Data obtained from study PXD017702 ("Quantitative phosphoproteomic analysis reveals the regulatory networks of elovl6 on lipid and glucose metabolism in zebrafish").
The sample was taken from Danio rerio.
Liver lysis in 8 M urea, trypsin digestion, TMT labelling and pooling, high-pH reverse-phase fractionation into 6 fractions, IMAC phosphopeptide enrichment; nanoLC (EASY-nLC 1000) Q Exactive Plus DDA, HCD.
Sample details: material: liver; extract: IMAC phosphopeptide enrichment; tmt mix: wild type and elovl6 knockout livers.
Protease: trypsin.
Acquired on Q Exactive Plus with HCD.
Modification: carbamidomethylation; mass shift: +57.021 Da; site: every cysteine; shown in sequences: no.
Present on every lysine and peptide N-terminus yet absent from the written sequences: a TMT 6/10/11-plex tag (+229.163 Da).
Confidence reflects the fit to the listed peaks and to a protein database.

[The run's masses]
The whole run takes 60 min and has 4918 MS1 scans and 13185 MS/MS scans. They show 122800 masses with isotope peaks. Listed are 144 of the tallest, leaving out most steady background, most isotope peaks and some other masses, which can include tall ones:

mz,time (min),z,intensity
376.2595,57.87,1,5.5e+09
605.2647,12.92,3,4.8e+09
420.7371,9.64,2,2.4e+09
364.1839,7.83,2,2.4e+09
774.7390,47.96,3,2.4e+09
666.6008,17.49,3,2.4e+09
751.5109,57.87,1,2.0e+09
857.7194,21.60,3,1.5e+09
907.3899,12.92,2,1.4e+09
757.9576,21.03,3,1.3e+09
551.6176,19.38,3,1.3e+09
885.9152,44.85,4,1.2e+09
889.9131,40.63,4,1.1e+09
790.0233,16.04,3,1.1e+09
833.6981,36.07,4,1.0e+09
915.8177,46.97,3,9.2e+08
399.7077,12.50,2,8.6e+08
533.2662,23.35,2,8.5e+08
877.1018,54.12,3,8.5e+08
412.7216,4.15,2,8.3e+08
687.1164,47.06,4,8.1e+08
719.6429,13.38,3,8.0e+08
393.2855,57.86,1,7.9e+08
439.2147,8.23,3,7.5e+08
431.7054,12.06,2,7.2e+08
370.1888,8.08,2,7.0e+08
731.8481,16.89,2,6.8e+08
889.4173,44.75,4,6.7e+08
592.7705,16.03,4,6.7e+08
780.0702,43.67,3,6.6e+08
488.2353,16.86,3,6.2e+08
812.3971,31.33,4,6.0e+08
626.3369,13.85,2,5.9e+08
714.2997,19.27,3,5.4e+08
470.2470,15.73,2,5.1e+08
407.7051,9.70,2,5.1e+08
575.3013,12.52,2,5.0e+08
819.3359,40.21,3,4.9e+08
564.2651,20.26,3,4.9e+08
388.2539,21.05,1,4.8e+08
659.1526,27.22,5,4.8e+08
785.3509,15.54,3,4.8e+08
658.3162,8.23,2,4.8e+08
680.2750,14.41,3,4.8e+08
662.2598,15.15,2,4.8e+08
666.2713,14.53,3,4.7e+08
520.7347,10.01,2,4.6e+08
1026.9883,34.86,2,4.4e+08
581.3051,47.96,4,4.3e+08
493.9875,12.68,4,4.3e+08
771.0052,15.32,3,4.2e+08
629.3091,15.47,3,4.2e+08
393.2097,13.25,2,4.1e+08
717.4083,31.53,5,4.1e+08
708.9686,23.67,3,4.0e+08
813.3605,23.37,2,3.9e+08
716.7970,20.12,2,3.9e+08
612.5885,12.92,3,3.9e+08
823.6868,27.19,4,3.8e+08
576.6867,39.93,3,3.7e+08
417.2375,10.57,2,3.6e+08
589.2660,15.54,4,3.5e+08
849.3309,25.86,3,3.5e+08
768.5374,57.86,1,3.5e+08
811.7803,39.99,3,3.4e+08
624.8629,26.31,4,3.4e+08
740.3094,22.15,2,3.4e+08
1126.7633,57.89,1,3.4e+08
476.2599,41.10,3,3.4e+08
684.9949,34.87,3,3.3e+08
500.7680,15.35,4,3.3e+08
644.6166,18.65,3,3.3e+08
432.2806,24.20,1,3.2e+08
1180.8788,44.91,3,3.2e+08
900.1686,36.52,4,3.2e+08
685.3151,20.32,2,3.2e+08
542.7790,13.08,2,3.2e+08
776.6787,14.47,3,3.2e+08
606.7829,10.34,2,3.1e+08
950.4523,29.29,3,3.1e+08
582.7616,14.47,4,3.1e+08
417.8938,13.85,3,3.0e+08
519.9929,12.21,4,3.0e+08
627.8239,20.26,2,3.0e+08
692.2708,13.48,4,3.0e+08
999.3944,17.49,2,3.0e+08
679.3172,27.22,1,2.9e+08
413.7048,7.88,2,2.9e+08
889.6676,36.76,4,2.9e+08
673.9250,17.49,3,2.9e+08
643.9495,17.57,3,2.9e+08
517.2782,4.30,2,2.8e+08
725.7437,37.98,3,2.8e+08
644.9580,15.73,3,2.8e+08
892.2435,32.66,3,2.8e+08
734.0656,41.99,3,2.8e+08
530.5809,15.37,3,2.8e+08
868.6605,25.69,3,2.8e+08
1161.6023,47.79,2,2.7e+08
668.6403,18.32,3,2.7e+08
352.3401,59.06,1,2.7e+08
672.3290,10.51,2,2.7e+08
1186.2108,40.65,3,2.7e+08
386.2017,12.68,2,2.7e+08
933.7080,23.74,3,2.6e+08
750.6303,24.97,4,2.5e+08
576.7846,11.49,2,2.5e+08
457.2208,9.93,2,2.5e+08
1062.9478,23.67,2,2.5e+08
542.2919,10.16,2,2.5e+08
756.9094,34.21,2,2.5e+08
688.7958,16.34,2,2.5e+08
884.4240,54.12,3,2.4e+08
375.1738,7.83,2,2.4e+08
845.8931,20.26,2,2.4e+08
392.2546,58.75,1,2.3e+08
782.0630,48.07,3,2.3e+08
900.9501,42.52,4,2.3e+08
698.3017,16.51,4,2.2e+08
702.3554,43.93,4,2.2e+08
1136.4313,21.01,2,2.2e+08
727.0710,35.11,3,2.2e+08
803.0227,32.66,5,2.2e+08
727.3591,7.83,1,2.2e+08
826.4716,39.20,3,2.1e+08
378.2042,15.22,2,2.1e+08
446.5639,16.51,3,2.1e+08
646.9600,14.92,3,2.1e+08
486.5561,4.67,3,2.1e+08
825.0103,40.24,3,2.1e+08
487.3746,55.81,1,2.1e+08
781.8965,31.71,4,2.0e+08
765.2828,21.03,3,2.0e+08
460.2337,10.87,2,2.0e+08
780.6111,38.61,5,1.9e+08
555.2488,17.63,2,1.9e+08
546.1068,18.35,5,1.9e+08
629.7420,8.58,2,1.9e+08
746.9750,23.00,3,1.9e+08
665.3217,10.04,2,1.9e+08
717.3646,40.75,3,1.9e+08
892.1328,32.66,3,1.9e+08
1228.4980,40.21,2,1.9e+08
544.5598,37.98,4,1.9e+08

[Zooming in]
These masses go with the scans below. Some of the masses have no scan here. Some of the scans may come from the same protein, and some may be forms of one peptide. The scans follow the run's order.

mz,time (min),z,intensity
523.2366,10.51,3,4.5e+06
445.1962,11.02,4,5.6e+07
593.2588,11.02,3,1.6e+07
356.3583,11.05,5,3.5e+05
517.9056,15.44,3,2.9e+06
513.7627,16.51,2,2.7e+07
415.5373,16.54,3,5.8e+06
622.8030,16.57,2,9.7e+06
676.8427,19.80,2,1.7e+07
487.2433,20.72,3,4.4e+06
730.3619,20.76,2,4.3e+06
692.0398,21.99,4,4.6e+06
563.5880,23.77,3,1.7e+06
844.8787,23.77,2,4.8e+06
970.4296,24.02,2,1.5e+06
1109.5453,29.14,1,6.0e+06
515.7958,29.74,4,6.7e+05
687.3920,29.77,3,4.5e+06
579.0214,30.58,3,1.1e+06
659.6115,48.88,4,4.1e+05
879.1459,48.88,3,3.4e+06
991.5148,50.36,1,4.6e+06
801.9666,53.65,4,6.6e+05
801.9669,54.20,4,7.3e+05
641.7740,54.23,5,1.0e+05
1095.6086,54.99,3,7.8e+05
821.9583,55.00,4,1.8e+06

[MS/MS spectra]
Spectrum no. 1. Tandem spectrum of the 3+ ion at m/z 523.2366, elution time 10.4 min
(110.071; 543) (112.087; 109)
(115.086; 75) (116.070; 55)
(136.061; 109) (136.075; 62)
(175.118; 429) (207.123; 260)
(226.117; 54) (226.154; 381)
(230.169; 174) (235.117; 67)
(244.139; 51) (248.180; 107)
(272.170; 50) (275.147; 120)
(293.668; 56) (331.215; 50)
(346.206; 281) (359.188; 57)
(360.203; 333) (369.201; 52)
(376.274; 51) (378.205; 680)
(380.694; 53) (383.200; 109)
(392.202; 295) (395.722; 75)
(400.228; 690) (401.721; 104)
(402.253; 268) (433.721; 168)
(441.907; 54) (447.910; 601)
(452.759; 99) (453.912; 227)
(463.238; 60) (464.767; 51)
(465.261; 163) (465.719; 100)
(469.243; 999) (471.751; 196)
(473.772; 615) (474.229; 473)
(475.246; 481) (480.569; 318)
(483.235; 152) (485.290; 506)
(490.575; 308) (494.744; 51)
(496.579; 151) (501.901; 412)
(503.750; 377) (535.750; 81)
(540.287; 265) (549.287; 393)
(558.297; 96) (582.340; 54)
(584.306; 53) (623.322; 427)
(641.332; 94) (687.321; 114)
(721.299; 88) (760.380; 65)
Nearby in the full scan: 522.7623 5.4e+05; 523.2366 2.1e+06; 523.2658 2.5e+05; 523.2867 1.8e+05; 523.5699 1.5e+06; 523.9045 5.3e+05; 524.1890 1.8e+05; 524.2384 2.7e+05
Interpretation: TAM(ox)PHM(ox)AS(ph)PQR
Confidence: 99%
Peak labels:
imm H	110.071
imm R-NH3	112.087
y1	175.118
whole tag	230.169
b1	331.215
y3-NH3	383.200
b5++	392.202
y3	400.228
b2	402.253
b6++	465.719
b3-CH4SO	485.290
parent-H3PO4+++	490.575
parent-CH4SO+++	501.901
b8-H3PO4++	535.750
y5-H3PO4	540.287
b3	549.287
b4-CH4SO	582.340
y6-H3PO4	687.321
y6-CH4SO	721.299

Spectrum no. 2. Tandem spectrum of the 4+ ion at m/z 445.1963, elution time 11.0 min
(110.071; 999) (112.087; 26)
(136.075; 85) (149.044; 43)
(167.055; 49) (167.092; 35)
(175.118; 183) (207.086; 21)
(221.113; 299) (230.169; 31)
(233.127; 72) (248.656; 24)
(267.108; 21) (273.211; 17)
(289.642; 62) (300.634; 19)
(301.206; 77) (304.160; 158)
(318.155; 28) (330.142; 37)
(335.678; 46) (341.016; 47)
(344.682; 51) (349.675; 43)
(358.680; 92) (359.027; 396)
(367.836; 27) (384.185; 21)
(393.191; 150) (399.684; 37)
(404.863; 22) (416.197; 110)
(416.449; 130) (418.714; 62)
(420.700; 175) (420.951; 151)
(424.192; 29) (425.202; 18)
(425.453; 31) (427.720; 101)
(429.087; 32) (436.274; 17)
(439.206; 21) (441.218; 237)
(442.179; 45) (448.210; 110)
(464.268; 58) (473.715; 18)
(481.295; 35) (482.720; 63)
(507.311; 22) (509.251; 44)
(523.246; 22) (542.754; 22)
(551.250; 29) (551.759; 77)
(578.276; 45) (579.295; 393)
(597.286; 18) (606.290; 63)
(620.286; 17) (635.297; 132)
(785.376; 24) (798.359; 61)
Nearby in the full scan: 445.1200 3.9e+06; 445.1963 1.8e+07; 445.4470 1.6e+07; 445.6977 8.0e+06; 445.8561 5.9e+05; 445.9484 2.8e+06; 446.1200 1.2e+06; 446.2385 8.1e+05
Interpretation: AYDHS(ph)PYGHHER
Confidence: 99%
Peak labels:
imm H	110.071
imm R-NH3	112.087
imm Y	136.075
y1	175.118
y3++	221.113
whole tag	230.169
int HE	267.108
a1	273.211
y4++	289.642
b1	301.206
y2	304.160
y5++	318.155
b4-H2O++	349.675
b4++	358.680
b5-H3PO4++	393.191
y6++	399.684
parent-H3PO4++++	420.700
parent-H3PO4++++ isotope	420.951
y3-NH3	424.192
a2	436.274
y7-H2O++	439.206
y3	441.218
b5++	442.179
y7++	448.210
b2	464.268
y8-H3PO4++	482.720
b7-H3PO4++	523.246
y9-H3PO4++	551.250
b8-H3PO4++	551.759
y4	578.276
b3	579.295
b9-H3PO4++	620.286
y5	635.297
b5-H3PO4	785.376
y6	798.359

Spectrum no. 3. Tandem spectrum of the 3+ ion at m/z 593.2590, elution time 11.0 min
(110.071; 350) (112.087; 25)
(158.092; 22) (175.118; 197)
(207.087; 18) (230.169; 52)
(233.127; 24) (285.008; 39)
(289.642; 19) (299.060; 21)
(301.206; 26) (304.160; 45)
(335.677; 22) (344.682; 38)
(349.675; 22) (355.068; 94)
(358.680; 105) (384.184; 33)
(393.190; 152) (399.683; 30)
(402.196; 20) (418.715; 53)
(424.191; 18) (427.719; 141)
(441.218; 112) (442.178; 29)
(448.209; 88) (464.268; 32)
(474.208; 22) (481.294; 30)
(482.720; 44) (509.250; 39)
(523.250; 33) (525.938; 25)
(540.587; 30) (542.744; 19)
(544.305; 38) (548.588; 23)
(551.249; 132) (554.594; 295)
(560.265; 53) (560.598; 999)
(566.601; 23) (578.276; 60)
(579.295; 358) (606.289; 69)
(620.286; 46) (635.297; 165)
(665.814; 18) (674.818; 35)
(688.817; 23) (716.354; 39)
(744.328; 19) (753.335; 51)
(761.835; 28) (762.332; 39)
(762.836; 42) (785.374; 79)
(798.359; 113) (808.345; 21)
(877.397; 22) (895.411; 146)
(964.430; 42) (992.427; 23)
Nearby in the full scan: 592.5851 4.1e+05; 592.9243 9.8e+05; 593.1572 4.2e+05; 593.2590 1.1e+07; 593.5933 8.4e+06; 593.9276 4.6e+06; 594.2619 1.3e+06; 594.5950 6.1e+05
The same neutral mass as scan 2, in a different charge state and at about the same time. Recurring here: scan 2's y2, y3, y4, y4++, y5, y6, y6++ and y7++.
Interpretation: AYDHS(ph)PYGHHER
Confidence: 99%
Peak labels:
imm H	110.071
imm R-NH3	112.087
y1-NH3	158.092
y1	175.118
whole tag	230.169
y4++	289.642
b1	301.206
y2	304.160
b4-H2O++	349.675
b4++	358.680
b5-H3PO4++	393.190
y6++	399.683
y3-NH3	424.191
y3	441.218
b5++	442.178
y7++	448.209
b2	464.268
y8-H3PO4++	482.720
b7-H3PO4++	523.250
y9-H3PO4++	551.249
y4-H2O	560.265
parent-H3PO4+++	560.598
y4	578.276
b3	579.295
b9-H3PO4++	620.286
y5	635.297
b10-H3PO4++	688.817
b4	716.354
b11-H3PO4++	753.335
b5-H3PO4	785.374
y6	798.359
y7-H2O	877.397
y7	895.411
y8-H3PO4	964.430

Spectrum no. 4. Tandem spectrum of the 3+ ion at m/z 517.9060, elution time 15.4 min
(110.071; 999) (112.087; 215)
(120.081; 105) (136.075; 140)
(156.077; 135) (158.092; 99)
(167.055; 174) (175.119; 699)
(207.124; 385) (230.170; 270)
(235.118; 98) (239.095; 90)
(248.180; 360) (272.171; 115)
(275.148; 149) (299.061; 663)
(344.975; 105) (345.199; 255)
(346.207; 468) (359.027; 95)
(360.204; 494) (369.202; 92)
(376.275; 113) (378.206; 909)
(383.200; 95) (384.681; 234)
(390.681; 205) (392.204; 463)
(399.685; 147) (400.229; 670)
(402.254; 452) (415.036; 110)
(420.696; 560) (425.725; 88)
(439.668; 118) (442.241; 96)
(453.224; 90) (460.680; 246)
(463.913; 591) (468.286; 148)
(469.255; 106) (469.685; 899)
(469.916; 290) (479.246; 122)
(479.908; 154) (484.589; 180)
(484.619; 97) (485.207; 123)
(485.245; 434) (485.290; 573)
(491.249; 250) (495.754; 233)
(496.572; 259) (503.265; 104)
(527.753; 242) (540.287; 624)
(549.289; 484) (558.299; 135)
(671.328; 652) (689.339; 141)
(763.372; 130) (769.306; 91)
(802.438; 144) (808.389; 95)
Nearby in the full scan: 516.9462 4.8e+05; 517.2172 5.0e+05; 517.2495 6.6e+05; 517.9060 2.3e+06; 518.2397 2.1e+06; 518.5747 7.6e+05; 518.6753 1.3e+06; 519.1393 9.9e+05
Against scan 1, this peptide measures about 15.99 Da lighter. Recurring here: that scan's b2, b3, b5++, y1 and y3.
Interpretation: TAM(ox)PHMAS(ph)PQR
Confidence: 99%
Peak labels:
imm H	110.071
imm R-NH3	112.087
y1-NH3	158.092
y1	175.119
whole tag	230.170
y3-NH3	383.200
b5++	392.204
y3	400.229
b2	402.254
y8-H3PO4++	453.224
y4-H3PO4	469.255
parent-H3PO4+++	485.245
b3-CH4SO	485.290
parent-CH4SO+++	496.572
b8-H3PO4++	527.753
y5-H3PO4	540.287
b3	549.289
y6-H3PO4	671.328
y6	769.306
y7-H3PO4	808.389

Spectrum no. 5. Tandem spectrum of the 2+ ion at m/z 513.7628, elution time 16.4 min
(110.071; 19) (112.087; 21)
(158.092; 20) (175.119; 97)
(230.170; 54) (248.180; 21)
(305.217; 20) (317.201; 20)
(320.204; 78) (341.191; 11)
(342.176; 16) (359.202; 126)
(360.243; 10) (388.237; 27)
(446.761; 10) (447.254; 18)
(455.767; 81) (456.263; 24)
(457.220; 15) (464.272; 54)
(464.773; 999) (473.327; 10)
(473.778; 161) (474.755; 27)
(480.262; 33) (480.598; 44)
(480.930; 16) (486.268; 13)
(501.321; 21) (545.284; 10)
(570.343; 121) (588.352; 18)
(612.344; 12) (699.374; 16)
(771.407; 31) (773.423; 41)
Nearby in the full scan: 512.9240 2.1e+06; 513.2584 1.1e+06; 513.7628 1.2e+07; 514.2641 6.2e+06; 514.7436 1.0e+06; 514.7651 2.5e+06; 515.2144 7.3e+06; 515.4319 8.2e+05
Interpretation: SALS(ph)PSR
Confidence: 70%
Peak labels:
imm R-NH3	112.087
y1-NH3	158.092
y1	175.119
whole tag	230.170
b1	317.201
y3-H2O	341.191
y3-NH3	342.176
y3	359.202
a2	360.243
b2	388.237
parent-H3PO4++	464.773
a3	473.327
b3	501.321
b4-H3PO4	570.343
y6-H3PO4	612.344

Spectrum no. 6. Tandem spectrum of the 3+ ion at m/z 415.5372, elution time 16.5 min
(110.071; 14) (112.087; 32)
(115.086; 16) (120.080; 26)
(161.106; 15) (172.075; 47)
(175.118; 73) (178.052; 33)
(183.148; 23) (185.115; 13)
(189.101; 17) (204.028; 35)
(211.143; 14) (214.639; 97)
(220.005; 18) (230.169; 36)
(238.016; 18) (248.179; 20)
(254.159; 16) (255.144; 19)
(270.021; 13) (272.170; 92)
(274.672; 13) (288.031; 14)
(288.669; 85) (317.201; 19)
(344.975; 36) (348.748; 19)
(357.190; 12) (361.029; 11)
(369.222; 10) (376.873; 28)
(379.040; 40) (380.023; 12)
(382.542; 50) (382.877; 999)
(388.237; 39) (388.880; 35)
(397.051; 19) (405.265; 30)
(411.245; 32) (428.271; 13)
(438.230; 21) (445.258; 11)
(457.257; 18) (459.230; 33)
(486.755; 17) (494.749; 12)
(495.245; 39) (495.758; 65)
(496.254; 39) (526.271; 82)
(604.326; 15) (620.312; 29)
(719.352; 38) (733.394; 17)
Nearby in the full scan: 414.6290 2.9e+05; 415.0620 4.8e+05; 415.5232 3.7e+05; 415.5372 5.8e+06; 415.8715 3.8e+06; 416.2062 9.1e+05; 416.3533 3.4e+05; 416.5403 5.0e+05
Interpretation: SAS(ph)FDRPR
Confidence: 98%
Peak labels:
imm R-NH3	112.087
imm F	120.080
y1	175.118
y3++	214.639
whole tag	230.169
y2-H2O	254.159
y2-NH3	255.144
y2	272.170
b1	317.201
parent-H3PO4+++	382.877
b2	388.237
y3-NH3	411.245
y3	428.271
b6-H3PO4++	438.230
b3-H3PO4	457.257
b7-H3PO4++	486.755
y4-NH3	526.271
b4-H3PO4	604.326
b5-H3PO4	719.352

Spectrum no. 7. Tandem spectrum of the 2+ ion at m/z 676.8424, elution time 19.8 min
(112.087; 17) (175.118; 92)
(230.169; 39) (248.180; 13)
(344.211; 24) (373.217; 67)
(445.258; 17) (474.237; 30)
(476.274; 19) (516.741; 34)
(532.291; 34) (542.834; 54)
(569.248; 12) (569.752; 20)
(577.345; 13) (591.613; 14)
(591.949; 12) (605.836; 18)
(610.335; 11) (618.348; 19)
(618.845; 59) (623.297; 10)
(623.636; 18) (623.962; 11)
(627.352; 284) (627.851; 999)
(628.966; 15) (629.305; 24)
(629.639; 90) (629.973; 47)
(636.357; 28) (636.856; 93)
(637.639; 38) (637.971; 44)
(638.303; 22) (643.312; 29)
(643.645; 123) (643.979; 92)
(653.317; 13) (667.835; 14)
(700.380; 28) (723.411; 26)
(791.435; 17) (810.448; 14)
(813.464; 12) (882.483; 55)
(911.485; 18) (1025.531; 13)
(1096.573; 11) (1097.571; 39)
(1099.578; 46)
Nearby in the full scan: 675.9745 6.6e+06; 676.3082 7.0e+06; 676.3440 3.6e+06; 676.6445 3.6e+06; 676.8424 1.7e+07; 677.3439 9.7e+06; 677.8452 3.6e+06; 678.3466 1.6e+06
Interpretation: NTSPALS(ph)PTR
Confidence: 99%
Peak labels:
imm R-NH3	112.087
y1	175.118
whole tag	230.169
b1	344.211
y3	373.217
b2	445.258
b3	532.291
parent-H3PO4++	627.851
parent-H2O++	667.835
b5	700.380
y7-H3PO4	723.411
y8-H3PO4	810.448
b6	813.464
b7-H3PO4	882.483
y9-H3PO4	911.485

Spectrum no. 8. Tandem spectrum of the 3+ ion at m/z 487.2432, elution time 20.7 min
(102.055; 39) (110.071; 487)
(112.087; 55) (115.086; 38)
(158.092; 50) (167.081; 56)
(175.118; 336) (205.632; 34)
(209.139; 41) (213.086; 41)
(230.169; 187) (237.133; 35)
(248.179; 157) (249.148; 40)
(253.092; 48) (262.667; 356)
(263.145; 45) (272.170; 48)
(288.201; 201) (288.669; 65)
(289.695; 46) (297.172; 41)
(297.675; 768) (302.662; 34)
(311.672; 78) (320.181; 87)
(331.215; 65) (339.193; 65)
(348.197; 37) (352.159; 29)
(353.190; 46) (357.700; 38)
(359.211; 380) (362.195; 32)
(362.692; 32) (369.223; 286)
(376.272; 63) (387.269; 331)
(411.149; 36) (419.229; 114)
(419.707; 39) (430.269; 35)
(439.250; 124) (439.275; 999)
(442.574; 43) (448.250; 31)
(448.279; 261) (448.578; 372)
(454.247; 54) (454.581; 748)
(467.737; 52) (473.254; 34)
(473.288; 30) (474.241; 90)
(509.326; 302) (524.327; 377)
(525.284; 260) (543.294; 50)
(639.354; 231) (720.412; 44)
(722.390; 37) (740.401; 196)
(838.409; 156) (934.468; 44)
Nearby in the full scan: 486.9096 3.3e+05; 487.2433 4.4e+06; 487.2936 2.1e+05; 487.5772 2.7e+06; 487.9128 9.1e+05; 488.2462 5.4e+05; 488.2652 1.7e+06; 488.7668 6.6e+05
Interpretation: EPS(ph)PTDHVIR
Confidence: 99%
Peak labels:
imm E	102.055
imm H	110.071
imm R-NH3	112.087
y1-NH3	158.092
y1	175.118
int HV-CO	209.139
whole tag	230.169
int HV	237.133
int DH	253.092
y4++	262.667
y2	288.201
y5++	320.181
a1	331.215
int DHV	352.159
b1	359.211
y3	387.269
y7++	419.229
parent-H3PO4+++	454.581
y4	524.327
b3-H3PO4	525.284
y5	639.354
y6-H2O	722.390
y6	740.401
b6-H3PO4	838.409

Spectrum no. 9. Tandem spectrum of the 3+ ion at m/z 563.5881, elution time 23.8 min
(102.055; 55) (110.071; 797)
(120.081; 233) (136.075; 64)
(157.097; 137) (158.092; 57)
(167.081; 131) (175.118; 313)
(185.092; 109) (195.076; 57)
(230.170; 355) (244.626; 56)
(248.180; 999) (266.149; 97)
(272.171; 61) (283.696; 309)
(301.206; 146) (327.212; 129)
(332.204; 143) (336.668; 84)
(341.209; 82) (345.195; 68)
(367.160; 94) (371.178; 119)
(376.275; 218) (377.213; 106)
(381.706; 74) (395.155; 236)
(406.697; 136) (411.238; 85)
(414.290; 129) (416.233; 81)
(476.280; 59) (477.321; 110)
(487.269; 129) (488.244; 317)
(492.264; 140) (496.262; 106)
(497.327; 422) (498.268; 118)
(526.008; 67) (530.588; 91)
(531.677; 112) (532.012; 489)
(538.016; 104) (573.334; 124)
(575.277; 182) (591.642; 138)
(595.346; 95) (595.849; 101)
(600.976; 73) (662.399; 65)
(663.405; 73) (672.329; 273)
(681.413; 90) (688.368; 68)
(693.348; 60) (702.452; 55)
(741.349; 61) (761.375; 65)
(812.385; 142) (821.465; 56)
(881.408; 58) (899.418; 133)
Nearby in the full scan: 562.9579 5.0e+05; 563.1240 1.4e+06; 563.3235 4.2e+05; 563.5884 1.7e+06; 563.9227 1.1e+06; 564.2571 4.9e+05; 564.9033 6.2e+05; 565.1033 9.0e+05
Interpretation: ALT(ph)PSAS(ph)PSPSER
Confidence: 99%
Peak labels:
imm E	102.055
y1-NH3	158.092
y1	175.118
whole tag	230.170
y4++	244.626
b1	301.206
y6++	336.668
y7-H3PO4++	371.178
y8-H3PO4++	406.697
b2	414.290
y4	488.244
b3-H3PO4	497.327
y5	575.277
y6	672.329
b5-H3PO4	681.413
y7-H3PO4	741.349
b5-H2O	761.375
y8-H3PO4	812.385
y9-H3PO4	899.418

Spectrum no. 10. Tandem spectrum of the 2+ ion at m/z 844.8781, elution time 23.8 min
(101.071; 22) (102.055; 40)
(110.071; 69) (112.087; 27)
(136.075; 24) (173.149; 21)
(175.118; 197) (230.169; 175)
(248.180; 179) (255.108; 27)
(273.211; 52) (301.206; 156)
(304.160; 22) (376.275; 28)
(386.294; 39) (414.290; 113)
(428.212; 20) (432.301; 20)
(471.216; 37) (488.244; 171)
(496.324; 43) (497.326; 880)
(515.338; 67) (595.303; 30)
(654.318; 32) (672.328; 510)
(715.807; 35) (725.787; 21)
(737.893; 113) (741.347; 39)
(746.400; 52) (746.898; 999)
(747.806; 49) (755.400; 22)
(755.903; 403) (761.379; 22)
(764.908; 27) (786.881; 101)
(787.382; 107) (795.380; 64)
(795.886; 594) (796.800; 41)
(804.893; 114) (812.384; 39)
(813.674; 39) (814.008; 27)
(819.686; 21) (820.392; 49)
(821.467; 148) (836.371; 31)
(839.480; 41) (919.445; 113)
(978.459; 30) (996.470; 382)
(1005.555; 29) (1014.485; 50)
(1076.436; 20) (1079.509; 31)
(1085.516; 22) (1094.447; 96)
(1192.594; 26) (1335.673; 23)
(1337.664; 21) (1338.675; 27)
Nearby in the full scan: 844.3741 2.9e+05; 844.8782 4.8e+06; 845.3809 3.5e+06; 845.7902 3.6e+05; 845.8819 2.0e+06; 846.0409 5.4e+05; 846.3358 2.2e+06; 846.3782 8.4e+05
The same neutral mass as scan 9, at another charge and at about the same time. Shared peaks include scan 9's b1, b2, y1, y4 and y6.
Interpretation: ALT(ph)PSAS(ph)PSPSER
Confidence: 90%
Not ruled out: ALT(ph)PSASPS(ph)PSER, 5%
Peak labels under the best match:
imm E	102.055
imm R-NH3	112.087
y1	175.118
whole tag	230.169
a1	273.211
b1	301.206
y2	304.160
a2	386.294
b2	414.290
y4-NH3	471.216
y4	488.244
b3-H3PO4	497.326
b3	595.303
y6-H2O	654.318
y6	672.328
y7-H3PO4	741.347
b5-H2O	761.379
parent-H3PO4++	795.886
y8-H3PO4	812.384
b7-H3PO4	919.445
y10-H3PO4	996.470
y10-H2O	1076.436
y10	1094.447

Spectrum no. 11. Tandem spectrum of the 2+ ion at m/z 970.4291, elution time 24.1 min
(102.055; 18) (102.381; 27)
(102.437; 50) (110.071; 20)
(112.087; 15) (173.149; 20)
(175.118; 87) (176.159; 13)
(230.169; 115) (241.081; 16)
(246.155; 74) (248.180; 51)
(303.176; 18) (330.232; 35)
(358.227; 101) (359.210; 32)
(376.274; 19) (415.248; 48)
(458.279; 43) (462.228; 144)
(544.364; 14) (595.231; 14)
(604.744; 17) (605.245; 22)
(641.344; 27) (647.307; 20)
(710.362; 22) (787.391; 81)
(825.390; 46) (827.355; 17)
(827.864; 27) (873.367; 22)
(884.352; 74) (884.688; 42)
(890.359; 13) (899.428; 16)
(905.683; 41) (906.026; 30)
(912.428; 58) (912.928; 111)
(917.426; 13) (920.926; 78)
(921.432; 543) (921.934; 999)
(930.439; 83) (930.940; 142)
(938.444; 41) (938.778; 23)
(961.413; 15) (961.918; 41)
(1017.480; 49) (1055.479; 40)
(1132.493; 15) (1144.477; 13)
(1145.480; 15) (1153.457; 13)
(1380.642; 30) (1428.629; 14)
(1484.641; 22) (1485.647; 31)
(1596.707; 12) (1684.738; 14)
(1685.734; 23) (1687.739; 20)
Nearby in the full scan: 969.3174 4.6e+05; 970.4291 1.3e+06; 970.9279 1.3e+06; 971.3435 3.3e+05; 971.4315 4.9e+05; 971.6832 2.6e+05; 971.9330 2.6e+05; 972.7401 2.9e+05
Interpretation: QGPES(ph)DTEPLDSEAR
Confidence: 99%
Peak labels:
imm E	102.055
imm R-NH3	112.087
y1	175.118
whole tag	230.169
y2	246.155
a1	330.232
b1	358.227
b2	415.248
y4	462.228
b4	641.344
b5-H3PO4	710.362
y7	787.391
b6-H3PO4	825.390
parent-H3PO4++	921.432
parent-H3PO4++ isotope	921.934
parent-H2O++	961.413
parent-NH3++	961.918
y9	1017.480
b8-H3PO4	1055.479
b8	1153.457
b11-H3PO4	1380.642
y14-H3PO4	1484.641
y14-H3PO4 isotope	1485.647
b13-H3PO4	1596.707

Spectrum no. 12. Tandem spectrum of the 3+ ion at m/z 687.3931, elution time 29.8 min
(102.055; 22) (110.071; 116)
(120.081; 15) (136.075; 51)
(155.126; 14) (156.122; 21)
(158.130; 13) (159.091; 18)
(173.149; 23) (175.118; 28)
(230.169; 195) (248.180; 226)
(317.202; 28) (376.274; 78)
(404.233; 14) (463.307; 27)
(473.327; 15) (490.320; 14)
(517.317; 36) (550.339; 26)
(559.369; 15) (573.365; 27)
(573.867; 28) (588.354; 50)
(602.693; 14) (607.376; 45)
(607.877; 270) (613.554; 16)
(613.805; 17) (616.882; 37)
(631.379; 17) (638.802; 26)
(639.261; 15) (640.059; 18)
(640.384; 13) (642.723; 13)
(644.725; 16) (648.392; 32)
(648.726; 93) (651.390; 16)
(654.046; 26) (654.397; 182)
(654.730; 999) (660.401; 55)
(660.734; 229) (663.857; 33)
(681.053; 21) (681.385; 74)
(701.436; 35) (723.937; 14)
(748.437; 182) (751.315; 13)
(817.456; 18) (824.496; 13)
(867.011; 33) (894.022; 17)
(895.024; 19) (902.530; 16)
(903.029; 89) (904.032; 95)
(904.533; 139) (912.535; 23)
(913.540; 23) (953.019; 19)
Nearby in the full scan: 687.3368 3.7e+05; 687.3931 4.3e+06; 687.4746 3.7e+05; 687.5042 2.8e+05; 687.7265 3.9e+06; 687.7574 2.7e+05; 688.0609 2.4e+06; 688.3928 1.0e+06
Interpretation: SSLAISKS(ph)PTSSK
Confidence: 98%
Peak labels:
whole tag	230.169
b1	317.202
y1	376.274
b2	404.233
y2	463.307
b3	517.317
y3	550.339
b7++	573.365
b7++ isotope	573.867
b4	588.354
b8-H3PO4++	607.877
y8-H3PO4++	631.379
y4	651.390
parent-H3PO4+++	654.730
parent-H2O+++	681.385
b5	701.436
y5	748.437
y6-H3PO4	817.456

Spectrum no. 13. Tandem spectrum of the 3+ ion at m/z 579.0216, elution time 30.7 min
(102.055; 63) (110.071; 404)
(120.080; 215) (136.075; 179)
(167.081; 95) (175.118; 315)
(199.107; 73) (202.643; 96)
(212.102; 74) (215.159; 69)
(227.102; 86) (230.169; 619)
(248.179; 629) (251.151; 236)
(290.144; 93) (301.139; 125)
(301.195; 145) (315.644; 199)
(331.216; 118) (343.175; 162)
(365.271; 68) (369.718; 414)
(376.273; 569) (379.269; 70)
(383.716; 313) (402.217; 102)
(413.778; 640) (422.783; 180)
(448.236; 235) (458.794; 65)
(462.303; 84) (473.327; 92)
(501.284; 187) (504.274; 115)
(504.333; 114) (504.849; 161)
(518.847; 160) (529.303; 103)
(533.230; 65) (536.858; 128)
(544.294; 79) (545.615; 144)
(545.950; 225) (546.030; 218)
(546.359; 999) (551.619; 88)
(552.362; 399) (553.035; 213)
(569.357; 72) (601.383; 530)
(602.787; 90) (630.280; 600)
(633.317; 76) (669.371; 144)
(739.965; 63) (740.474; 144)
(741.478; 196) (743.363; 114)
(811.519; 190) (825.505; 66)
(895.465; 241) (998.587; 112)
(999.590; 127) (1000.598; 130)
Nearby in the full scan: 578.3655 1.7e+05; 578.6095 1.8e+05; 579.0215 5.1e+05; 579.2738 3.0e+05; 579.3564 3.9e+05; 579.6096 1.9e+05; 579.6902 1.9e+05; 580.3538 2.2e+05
Interpretation: GKIS(ph)PLPQK
Confidence: 99%
Peak labels:
whole tag	230.169
y3++	301.195
y1	376.273
b3++	379.269
b4-H3PO4++	413.778
b5-H3PO4++	462.303
y2	504.333
b6-H3PO4++	518.847
parent-H3PO4+++	546.359
y3	601.383
y5	811.519

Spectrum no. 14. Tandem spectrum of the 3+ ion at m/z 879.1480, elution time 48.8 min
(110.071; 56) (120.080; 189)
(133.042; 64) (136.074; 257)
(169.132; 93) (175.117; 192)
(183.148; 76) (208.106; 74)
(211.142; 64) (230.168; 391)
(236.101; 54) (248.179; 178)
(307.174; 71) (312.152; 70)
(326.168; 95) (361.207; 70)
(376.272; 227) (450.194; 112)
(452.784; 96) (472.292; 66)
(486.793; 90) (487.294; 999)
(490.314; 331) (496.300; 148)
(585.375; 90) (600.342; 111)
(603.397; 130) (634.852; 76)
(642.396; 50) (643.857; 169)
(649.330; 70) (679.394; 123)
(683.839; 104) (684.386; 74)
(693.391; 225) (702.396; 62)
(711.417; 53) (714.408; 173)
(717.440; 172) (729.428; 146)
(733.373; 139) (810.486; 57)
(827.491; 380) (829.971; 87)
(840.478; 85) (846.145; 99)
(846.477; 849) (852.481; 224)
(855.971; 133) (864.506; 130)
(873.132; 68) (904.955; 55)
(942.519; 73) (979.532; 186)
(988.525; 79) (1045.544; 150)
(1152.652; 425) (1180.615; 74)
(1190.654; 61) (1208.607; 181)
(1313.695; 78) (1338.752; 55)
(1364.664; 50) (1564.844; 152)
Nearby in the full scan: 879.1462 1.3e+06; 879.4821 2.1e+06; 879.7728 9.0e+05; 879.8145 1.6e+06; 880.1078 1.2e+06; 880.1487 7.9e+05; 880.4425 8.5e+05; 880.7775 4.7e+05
Interpretation: MSVKS(ph)PESVPLDLPIVTER
Confidence: 98%
Peak labels:
y1	175.117
int PL-CO	183.148
int PL	211.142
whole tag	230.168
int PLD	326.168
b1	361.207
b4++	452.784
b5-H3PO4++	487.294
b8-H3PO4++	643.857
b7++	649.330
b8-H2O++	683.839
b9-H3PO4++	693.391
y6	714.408
b9-H2O++	733.373
y7	827.491
parent-H3PO4+++	846.477
b12-H3PO4++	855.971
parent-H2O+++	873.132
b12++	904.955
y8	942.519
y10	1152.652
y12	1338.752
y14	1564.844

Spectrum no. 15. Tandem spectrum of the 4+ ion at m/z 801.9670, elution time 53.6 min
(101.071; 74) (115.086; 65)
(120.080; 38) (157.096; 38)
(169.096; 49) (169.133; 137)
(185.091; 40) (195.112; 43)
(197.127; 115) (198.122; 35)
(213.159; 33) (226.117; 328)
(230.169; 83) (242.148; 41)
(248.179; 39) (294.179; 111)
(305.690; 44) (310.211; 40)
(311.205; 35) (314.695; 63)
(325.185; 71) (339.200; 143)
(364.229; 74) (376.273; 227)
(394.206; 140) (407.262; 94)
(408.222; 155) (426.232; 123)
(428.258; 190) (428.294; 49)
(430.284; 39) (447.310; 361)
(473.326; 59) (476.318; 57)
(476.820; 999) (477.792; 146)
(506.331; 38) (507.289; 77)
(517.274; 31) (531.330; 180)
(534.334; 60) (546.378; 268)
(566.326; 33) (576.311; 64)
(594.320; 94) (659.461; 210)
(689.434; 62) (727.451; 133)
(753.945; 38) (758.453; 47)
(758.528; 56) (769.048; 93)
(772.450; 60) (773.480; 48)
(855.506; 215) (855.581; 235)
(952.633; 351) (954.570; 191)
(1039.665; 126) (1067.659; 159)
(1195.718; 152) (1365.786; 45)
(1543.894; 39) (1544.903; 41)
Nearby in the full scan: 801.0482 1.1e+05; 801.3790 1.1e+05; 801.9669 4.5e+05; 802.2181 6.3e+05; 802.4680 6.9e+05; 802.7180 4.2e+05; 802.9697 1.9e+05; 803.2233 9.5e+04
Interpretation: SITPVQVLQTS(ph)PVPAPQISPPVLVAK
Confidence: 90%
Not ruled out: SITPVQVLQT(ph)SPVPAPQISPPVLVAK, 10%
Peak labels under the best match:
imm Q	101.071
int SP-CO	157.096
int PA	169.096
int PV-CO	169.133
int SP	185.091
int PP	195.112
int PV	197.127
int PQ-CO	198.122
int VL	213.159
int PQ	226.117
whole tag	230.169
int LQ	242.148
int PVP	294.179
int PVL	310.211
int PVQ	325.185
int PQI	339.200
y1	376.273
int PAPQ	394.206
int PPVL	407.262
int TPVQ	426.232
y6++	428.294
b2	430.284
y2	447.310
y7++	476.820
int PPVLV	506.331
int PAPQI	507.289
b3	531.330
y3	546.378
int PAPQIS	594.320
y4	659.461
y11++	689.434
b5	727.451
y5	758.528
y13++	773.480
b6	855.506
y6	855.581
y7	952.633
b7	954.570
y8	1039.665
b8	1067.659
b9	1195.718
b11-H3PO4	1365.786

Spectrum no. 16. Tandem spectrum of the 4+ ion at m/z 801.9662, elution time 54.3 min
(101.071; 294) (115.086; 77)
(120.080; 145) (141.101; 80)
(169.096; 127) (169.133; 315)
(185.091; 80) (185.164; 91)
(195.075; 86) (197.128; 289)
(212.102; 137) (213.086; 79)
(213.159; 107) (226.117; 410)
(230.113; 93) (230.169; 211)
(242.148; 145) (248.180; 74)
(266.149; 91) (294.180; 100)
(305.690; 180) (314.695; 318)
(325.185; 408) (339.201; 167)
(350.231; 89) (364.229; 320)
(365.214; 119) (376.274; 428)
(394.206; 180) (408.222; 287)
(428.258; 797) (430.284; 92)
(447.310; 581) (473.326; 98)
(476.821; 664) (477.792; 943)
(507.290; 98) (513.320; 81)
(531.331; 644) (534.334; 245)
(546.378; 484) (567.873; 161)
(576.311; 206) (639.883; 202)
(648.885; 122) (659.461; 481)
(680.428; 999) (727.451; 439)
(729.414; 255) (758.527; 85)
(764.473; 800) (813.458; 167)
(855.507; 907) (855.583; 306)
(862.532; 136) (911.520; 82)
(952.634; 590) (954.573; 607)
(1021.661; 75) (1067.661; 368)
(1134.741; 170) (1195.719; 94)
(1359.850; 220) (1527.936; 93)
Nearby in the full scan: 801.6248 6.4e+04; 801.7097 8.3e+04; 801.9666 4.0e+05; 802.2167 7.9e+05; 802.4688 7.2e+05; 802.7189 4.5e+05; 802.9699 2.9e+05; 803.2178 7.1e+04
Same precursor as scan 15. A modification may sit on another residue here, which would move the fragments between the two sites. Shared peaks include scan 15's y1, y2, y3, y4, y5, y6, y7 and y7++.
Interpretation: SITPVQVLQTSPVPAPQIS(ph)PPVLVAK
Confidence: 99%
Peak labels:
imm Q	101.071
int PA-CO	141.101
int PA	169.096
int PV-CO	169.133
int SP	185.091
int VL-CO	185.164
int PV	197.128
int QT-H2O	212.102
int VL	213.159
int PQ	226.117
int QT	230.113
whole tag	230.169
int LQ	242.148
int PAP	266.149
int PVP	294.180
int PVQ	325.185
int PQI	339.201
int PVPA	365.214
y1	376.274
int PAPQ	394.206
b2	430.284
y2	447.310
y7++	476.821
int PAPQI	507.290
b3-H2O	513.320
b3	531.331
y3	546.378
y9-H3PO4++	567.873
y4	659.461
y11-H3PO4++	680.428
b5	727.451
y11++	729.414
y5	758.527
y13-H3PO4++	764.473
y13++	813.458
b6	855.507
y6	855.583
y15-H3PO4++	862.532
y15++	911.520
y7	952.634
b7	954.573
y8-H3PO4	1021.661
b8	1067.661
y9-H3PO4	1134.741
b9	1195.719
y11-H3PO4	1359.850
y13-H3PO4	1527.936

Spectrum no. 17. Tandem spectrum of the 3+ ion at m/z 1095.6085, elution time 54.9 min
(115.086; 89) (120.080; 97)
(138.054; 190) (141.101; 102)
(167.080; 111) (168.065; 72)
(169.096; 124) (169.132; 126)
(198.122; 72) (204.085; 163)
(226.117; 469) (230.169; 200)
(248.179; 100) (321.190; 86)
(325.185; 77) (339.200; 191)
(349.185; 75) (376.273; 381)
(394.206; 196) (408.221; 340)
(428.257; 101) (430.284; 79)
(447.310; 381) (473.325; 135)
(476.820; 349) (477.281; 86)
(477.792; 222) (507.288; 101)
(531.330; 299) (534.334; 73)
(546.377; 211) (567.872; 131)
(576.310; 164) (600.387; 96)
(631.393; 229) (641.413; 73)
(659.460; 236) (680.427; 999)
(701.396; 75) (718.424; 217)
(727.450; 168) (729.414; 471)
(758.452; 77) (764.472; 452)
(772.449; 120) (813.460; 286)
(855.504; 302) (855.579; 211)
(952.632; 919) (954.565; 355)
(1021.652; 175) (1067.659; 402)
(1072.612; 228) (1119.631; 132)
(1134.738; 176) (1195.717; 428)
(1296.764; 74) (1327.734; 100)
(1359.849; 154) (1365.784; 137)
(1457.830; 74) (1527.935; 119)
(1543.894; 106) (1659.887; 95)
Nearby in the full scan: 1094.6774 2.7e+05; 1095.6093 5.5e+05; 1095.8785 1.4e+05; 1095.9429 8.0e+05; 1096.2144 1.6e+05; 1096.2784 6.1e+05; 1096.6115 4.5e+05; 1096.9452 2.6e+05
Relative to scan 15, this peptide measures about 79.96 Da heavier. The peaks in common include that scan's b9, y1, y2, y3, y4, y6, y7 and y7++. Moved by the same mass, divided by the ion's charge: scan 15's y8 to 1119.631, y11++ to 729.414, y13++ to 813.460.
Interpretation: SITPVQVLQTS(ph)PVPAPQIS(ph)PPVLVAK
Confidence: 99%
Peak labels:
int PA-CO	141.101
int PA	169.096
int PQ-CO	198.122
int PQ	226.117
whole tag	230.169
int PVQ	325.185
int PQI	339.200
y1	376.273
int PAPQ	394.206
b2	430.284
y2	447.310
y7++	476.820
int PAPQI	507.288
b3	531.330
y3	546.377
y9-H3PO4++	567.872
y4	659.460
y11-H3PO4++	680.427
b5	727.450
y11++	729.414
y13-H3PO4++	764.472
y13++	813.460
b6	855.504
y6	855.579
y7	952.632
y8-H3PO4	1021.652
b8	1067.659
y8	1119.631
y9-H3PO4	1134.738
b9	1195.717
b10	1296.764
y11-H3PO4	1359.849
b11-H3PO4	1365.784
y11	1457.830
y13-H3PO4	1527.935
b13	1659.887

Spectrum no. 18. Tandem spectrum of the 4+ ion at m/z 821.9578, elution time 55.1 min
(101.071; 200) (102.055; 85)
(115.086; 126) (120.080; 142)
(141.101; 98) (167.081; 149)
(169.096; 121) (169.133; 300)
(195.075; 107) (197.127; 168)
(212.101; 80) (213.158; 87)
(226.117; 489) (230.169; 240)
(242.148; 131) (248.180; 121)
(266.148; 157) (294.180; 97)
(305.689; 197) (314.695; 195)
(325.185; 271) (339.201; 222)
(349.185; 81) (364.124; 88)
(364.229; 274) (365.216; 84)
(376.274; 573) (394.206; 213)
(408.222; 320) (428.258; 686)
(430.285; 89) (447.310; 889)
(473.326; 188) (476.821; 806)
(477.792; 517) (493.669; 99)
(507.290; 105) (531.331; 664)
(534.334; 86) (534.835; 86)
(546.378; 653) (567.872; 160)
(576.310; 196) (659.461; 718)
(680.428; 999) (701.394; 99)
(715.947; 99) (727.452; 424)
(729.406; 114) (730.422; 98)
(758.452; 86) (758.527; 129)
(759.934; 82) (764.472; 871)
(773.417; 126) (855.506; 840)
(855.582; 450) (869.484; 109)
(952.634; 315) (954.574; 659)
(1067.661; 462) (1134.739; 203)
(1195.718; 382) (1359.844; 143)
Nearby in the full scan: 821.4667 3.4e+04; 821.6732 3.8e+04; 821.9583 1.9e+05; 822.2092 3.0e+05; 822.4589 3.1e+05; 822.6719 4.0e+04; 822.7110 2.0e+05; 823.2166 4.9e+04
Same neutral mass as scan 17, in a different charge state and at about the same time. The peaks in common include scan 17's b9, y1, y2, y3, y4, y6, y7 and y7++.
Interpretation: SITPVQVLQTS(ph)PVPAPQIS(ph)PPVLVAK
Confidence: 95%
Peak labels:
imm Q	101.071
int PA-CO	141.101
int PA	169.096
int PV-CO	169.133
int PV	197.127
int VL	213.158
int PQ	226.117
whole tag	230.169
int LQ	242.148
int PAP	266.148
int PVP	294.180
int PVQ	325.185
int PQI	339.201
int S(ph)PV	364.124
int PVPA	365.216
y1	376.274
int PAPQ	394.206
b2	430.285
y2	447.310
y7++	476.821
int PAPQI	507.290
b3	531.331
y3	546.378
y9-H3PO4++	567.872
y4	659.461
y11-H3PO4++	680.428
y12-H3PO4++	715.947
b5	727.452
y5	758.527
y13-H3PO4++	764.472
b6	855.506
y6	855.582
y7	952.634
b7	954.574
b8	1067.661
y9-H3PO4	1134.739
b9	1195.718
y11-H3PO4	1359.844

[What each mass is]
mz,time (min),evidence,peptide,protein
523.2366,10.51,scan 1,TAM(ox)PHM(ox)AS(ph)PQR,Msx2-interacting protein (F1Q618)
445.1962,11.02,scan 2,AYDHS(ph)PYGHHER,Msx2-interacting protein (F1Q618)
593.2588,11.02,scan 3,AYDHS(ph)PYGHHER,Msx2-interacting protein (F1Q618)
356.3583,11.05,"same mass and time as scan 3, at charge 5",AYDHS(ph)PYGHHER,Msx2-interacting protein (F1Q618)
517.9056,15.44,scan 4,TAM(ox)PHMAS(ph)PQR,Msx2-interacting protein (F1Q618)
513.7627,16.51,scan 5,SALS(ph)PSR (uncertain),"Msx2-interacting protein (F1Q618), if the peptide is right"
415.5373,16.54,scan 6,SAS(ph)FDRPR,Msx2-interacting protein (F1Q618)
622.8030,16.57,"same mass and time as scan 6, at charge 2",SAS(ph)FDRPR,Msx2-interacting protein (F1Q618)
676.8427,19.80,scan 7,NTSPALS(ph)PTR,Msx2-interacting protein (F1Q618)
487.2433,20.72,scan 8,EPS(ph)PTDHVIR,Msx2-interacting protein (F1Q618)
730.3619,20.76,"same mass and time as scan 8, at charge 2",EPS(ph)PTDHVIR,Msx2-interacting protein (F1Q618)
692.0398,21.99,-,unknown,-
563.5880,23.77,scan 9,ALT(ph)PSAS(ph)PSPSER,Msx2-interacting protein (F1Q618)
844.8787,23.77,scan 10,ALT(ph)PSAS(ph)PSPSER (site uncertain),Msx2-interacting protein (F1Q618)
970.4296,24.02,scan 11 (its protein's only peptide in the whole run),QGPES(ph)DTEPLDSEAR,dot1l (rests on one peptide)
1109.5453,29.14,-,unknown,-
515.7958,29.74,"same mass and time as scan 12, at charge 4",SSLAISKS(ph)PTSSK,Msx2-interacting protein (F1Q618)
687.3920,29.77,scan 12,SSLAISKS(ph)PTSSK,Msx2-interacting protein (F1Q618)
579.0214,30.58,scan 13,GKIS(ph)PLPQK,Msx2-interacting protein (F1Q618)
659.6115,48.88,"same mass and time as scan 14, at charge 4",MSVKS(ph)PESVPLDLPIVTER,Msx2-interacting protein (F1Q618)
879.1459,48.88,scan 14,MSVKS(ph)PESVPLDLPIVTER,Msx2-interacting protein (F1Q618)
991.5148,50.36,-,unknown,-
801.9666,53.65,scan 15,SITPVQVLQTS(ph)PVPAPQISPPVLVAK (site uncertain),Msx2-interacting protein (F1Q618)
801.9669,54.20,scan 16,SITPVQVLQTSPVPAPQIS(ph)PPVLVAK,Msx2-interacting protein (F1Q618)
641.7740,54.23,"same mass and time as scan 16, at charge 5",SITPVQVLQTSPVPAPQIS(ph)PPVLVAK,Msx2-interacting protein (F1Q618)
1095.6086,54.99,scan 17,SITPVQVLQTS(ph)PVPAPQIS(ph)PPVLVAK,Msx2-interacting protein (F1Q618)
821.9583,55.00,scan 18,SITPVQVLQTS(ph)PVPAPQIS(ph)PPVLVAK,Msx2-interacting protein (F1Q618)

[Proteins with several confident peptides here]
- Scans 1, 2, 3, 4, 6, 7, 8, 9, 10, 12, 13, 14, 15, 16, 17 and 18: 10 peptides of Msx2-interacting protein (si:ch1073-335m2.2, F1Q618). These scans cover residues 144-163, 730-742, 871-880, 1514-1539, 1874-1882, 2149-2167, 2199-2211, 2219-2228 and 2889-2899 of its 3139 residues. Scan 5 may belong here too.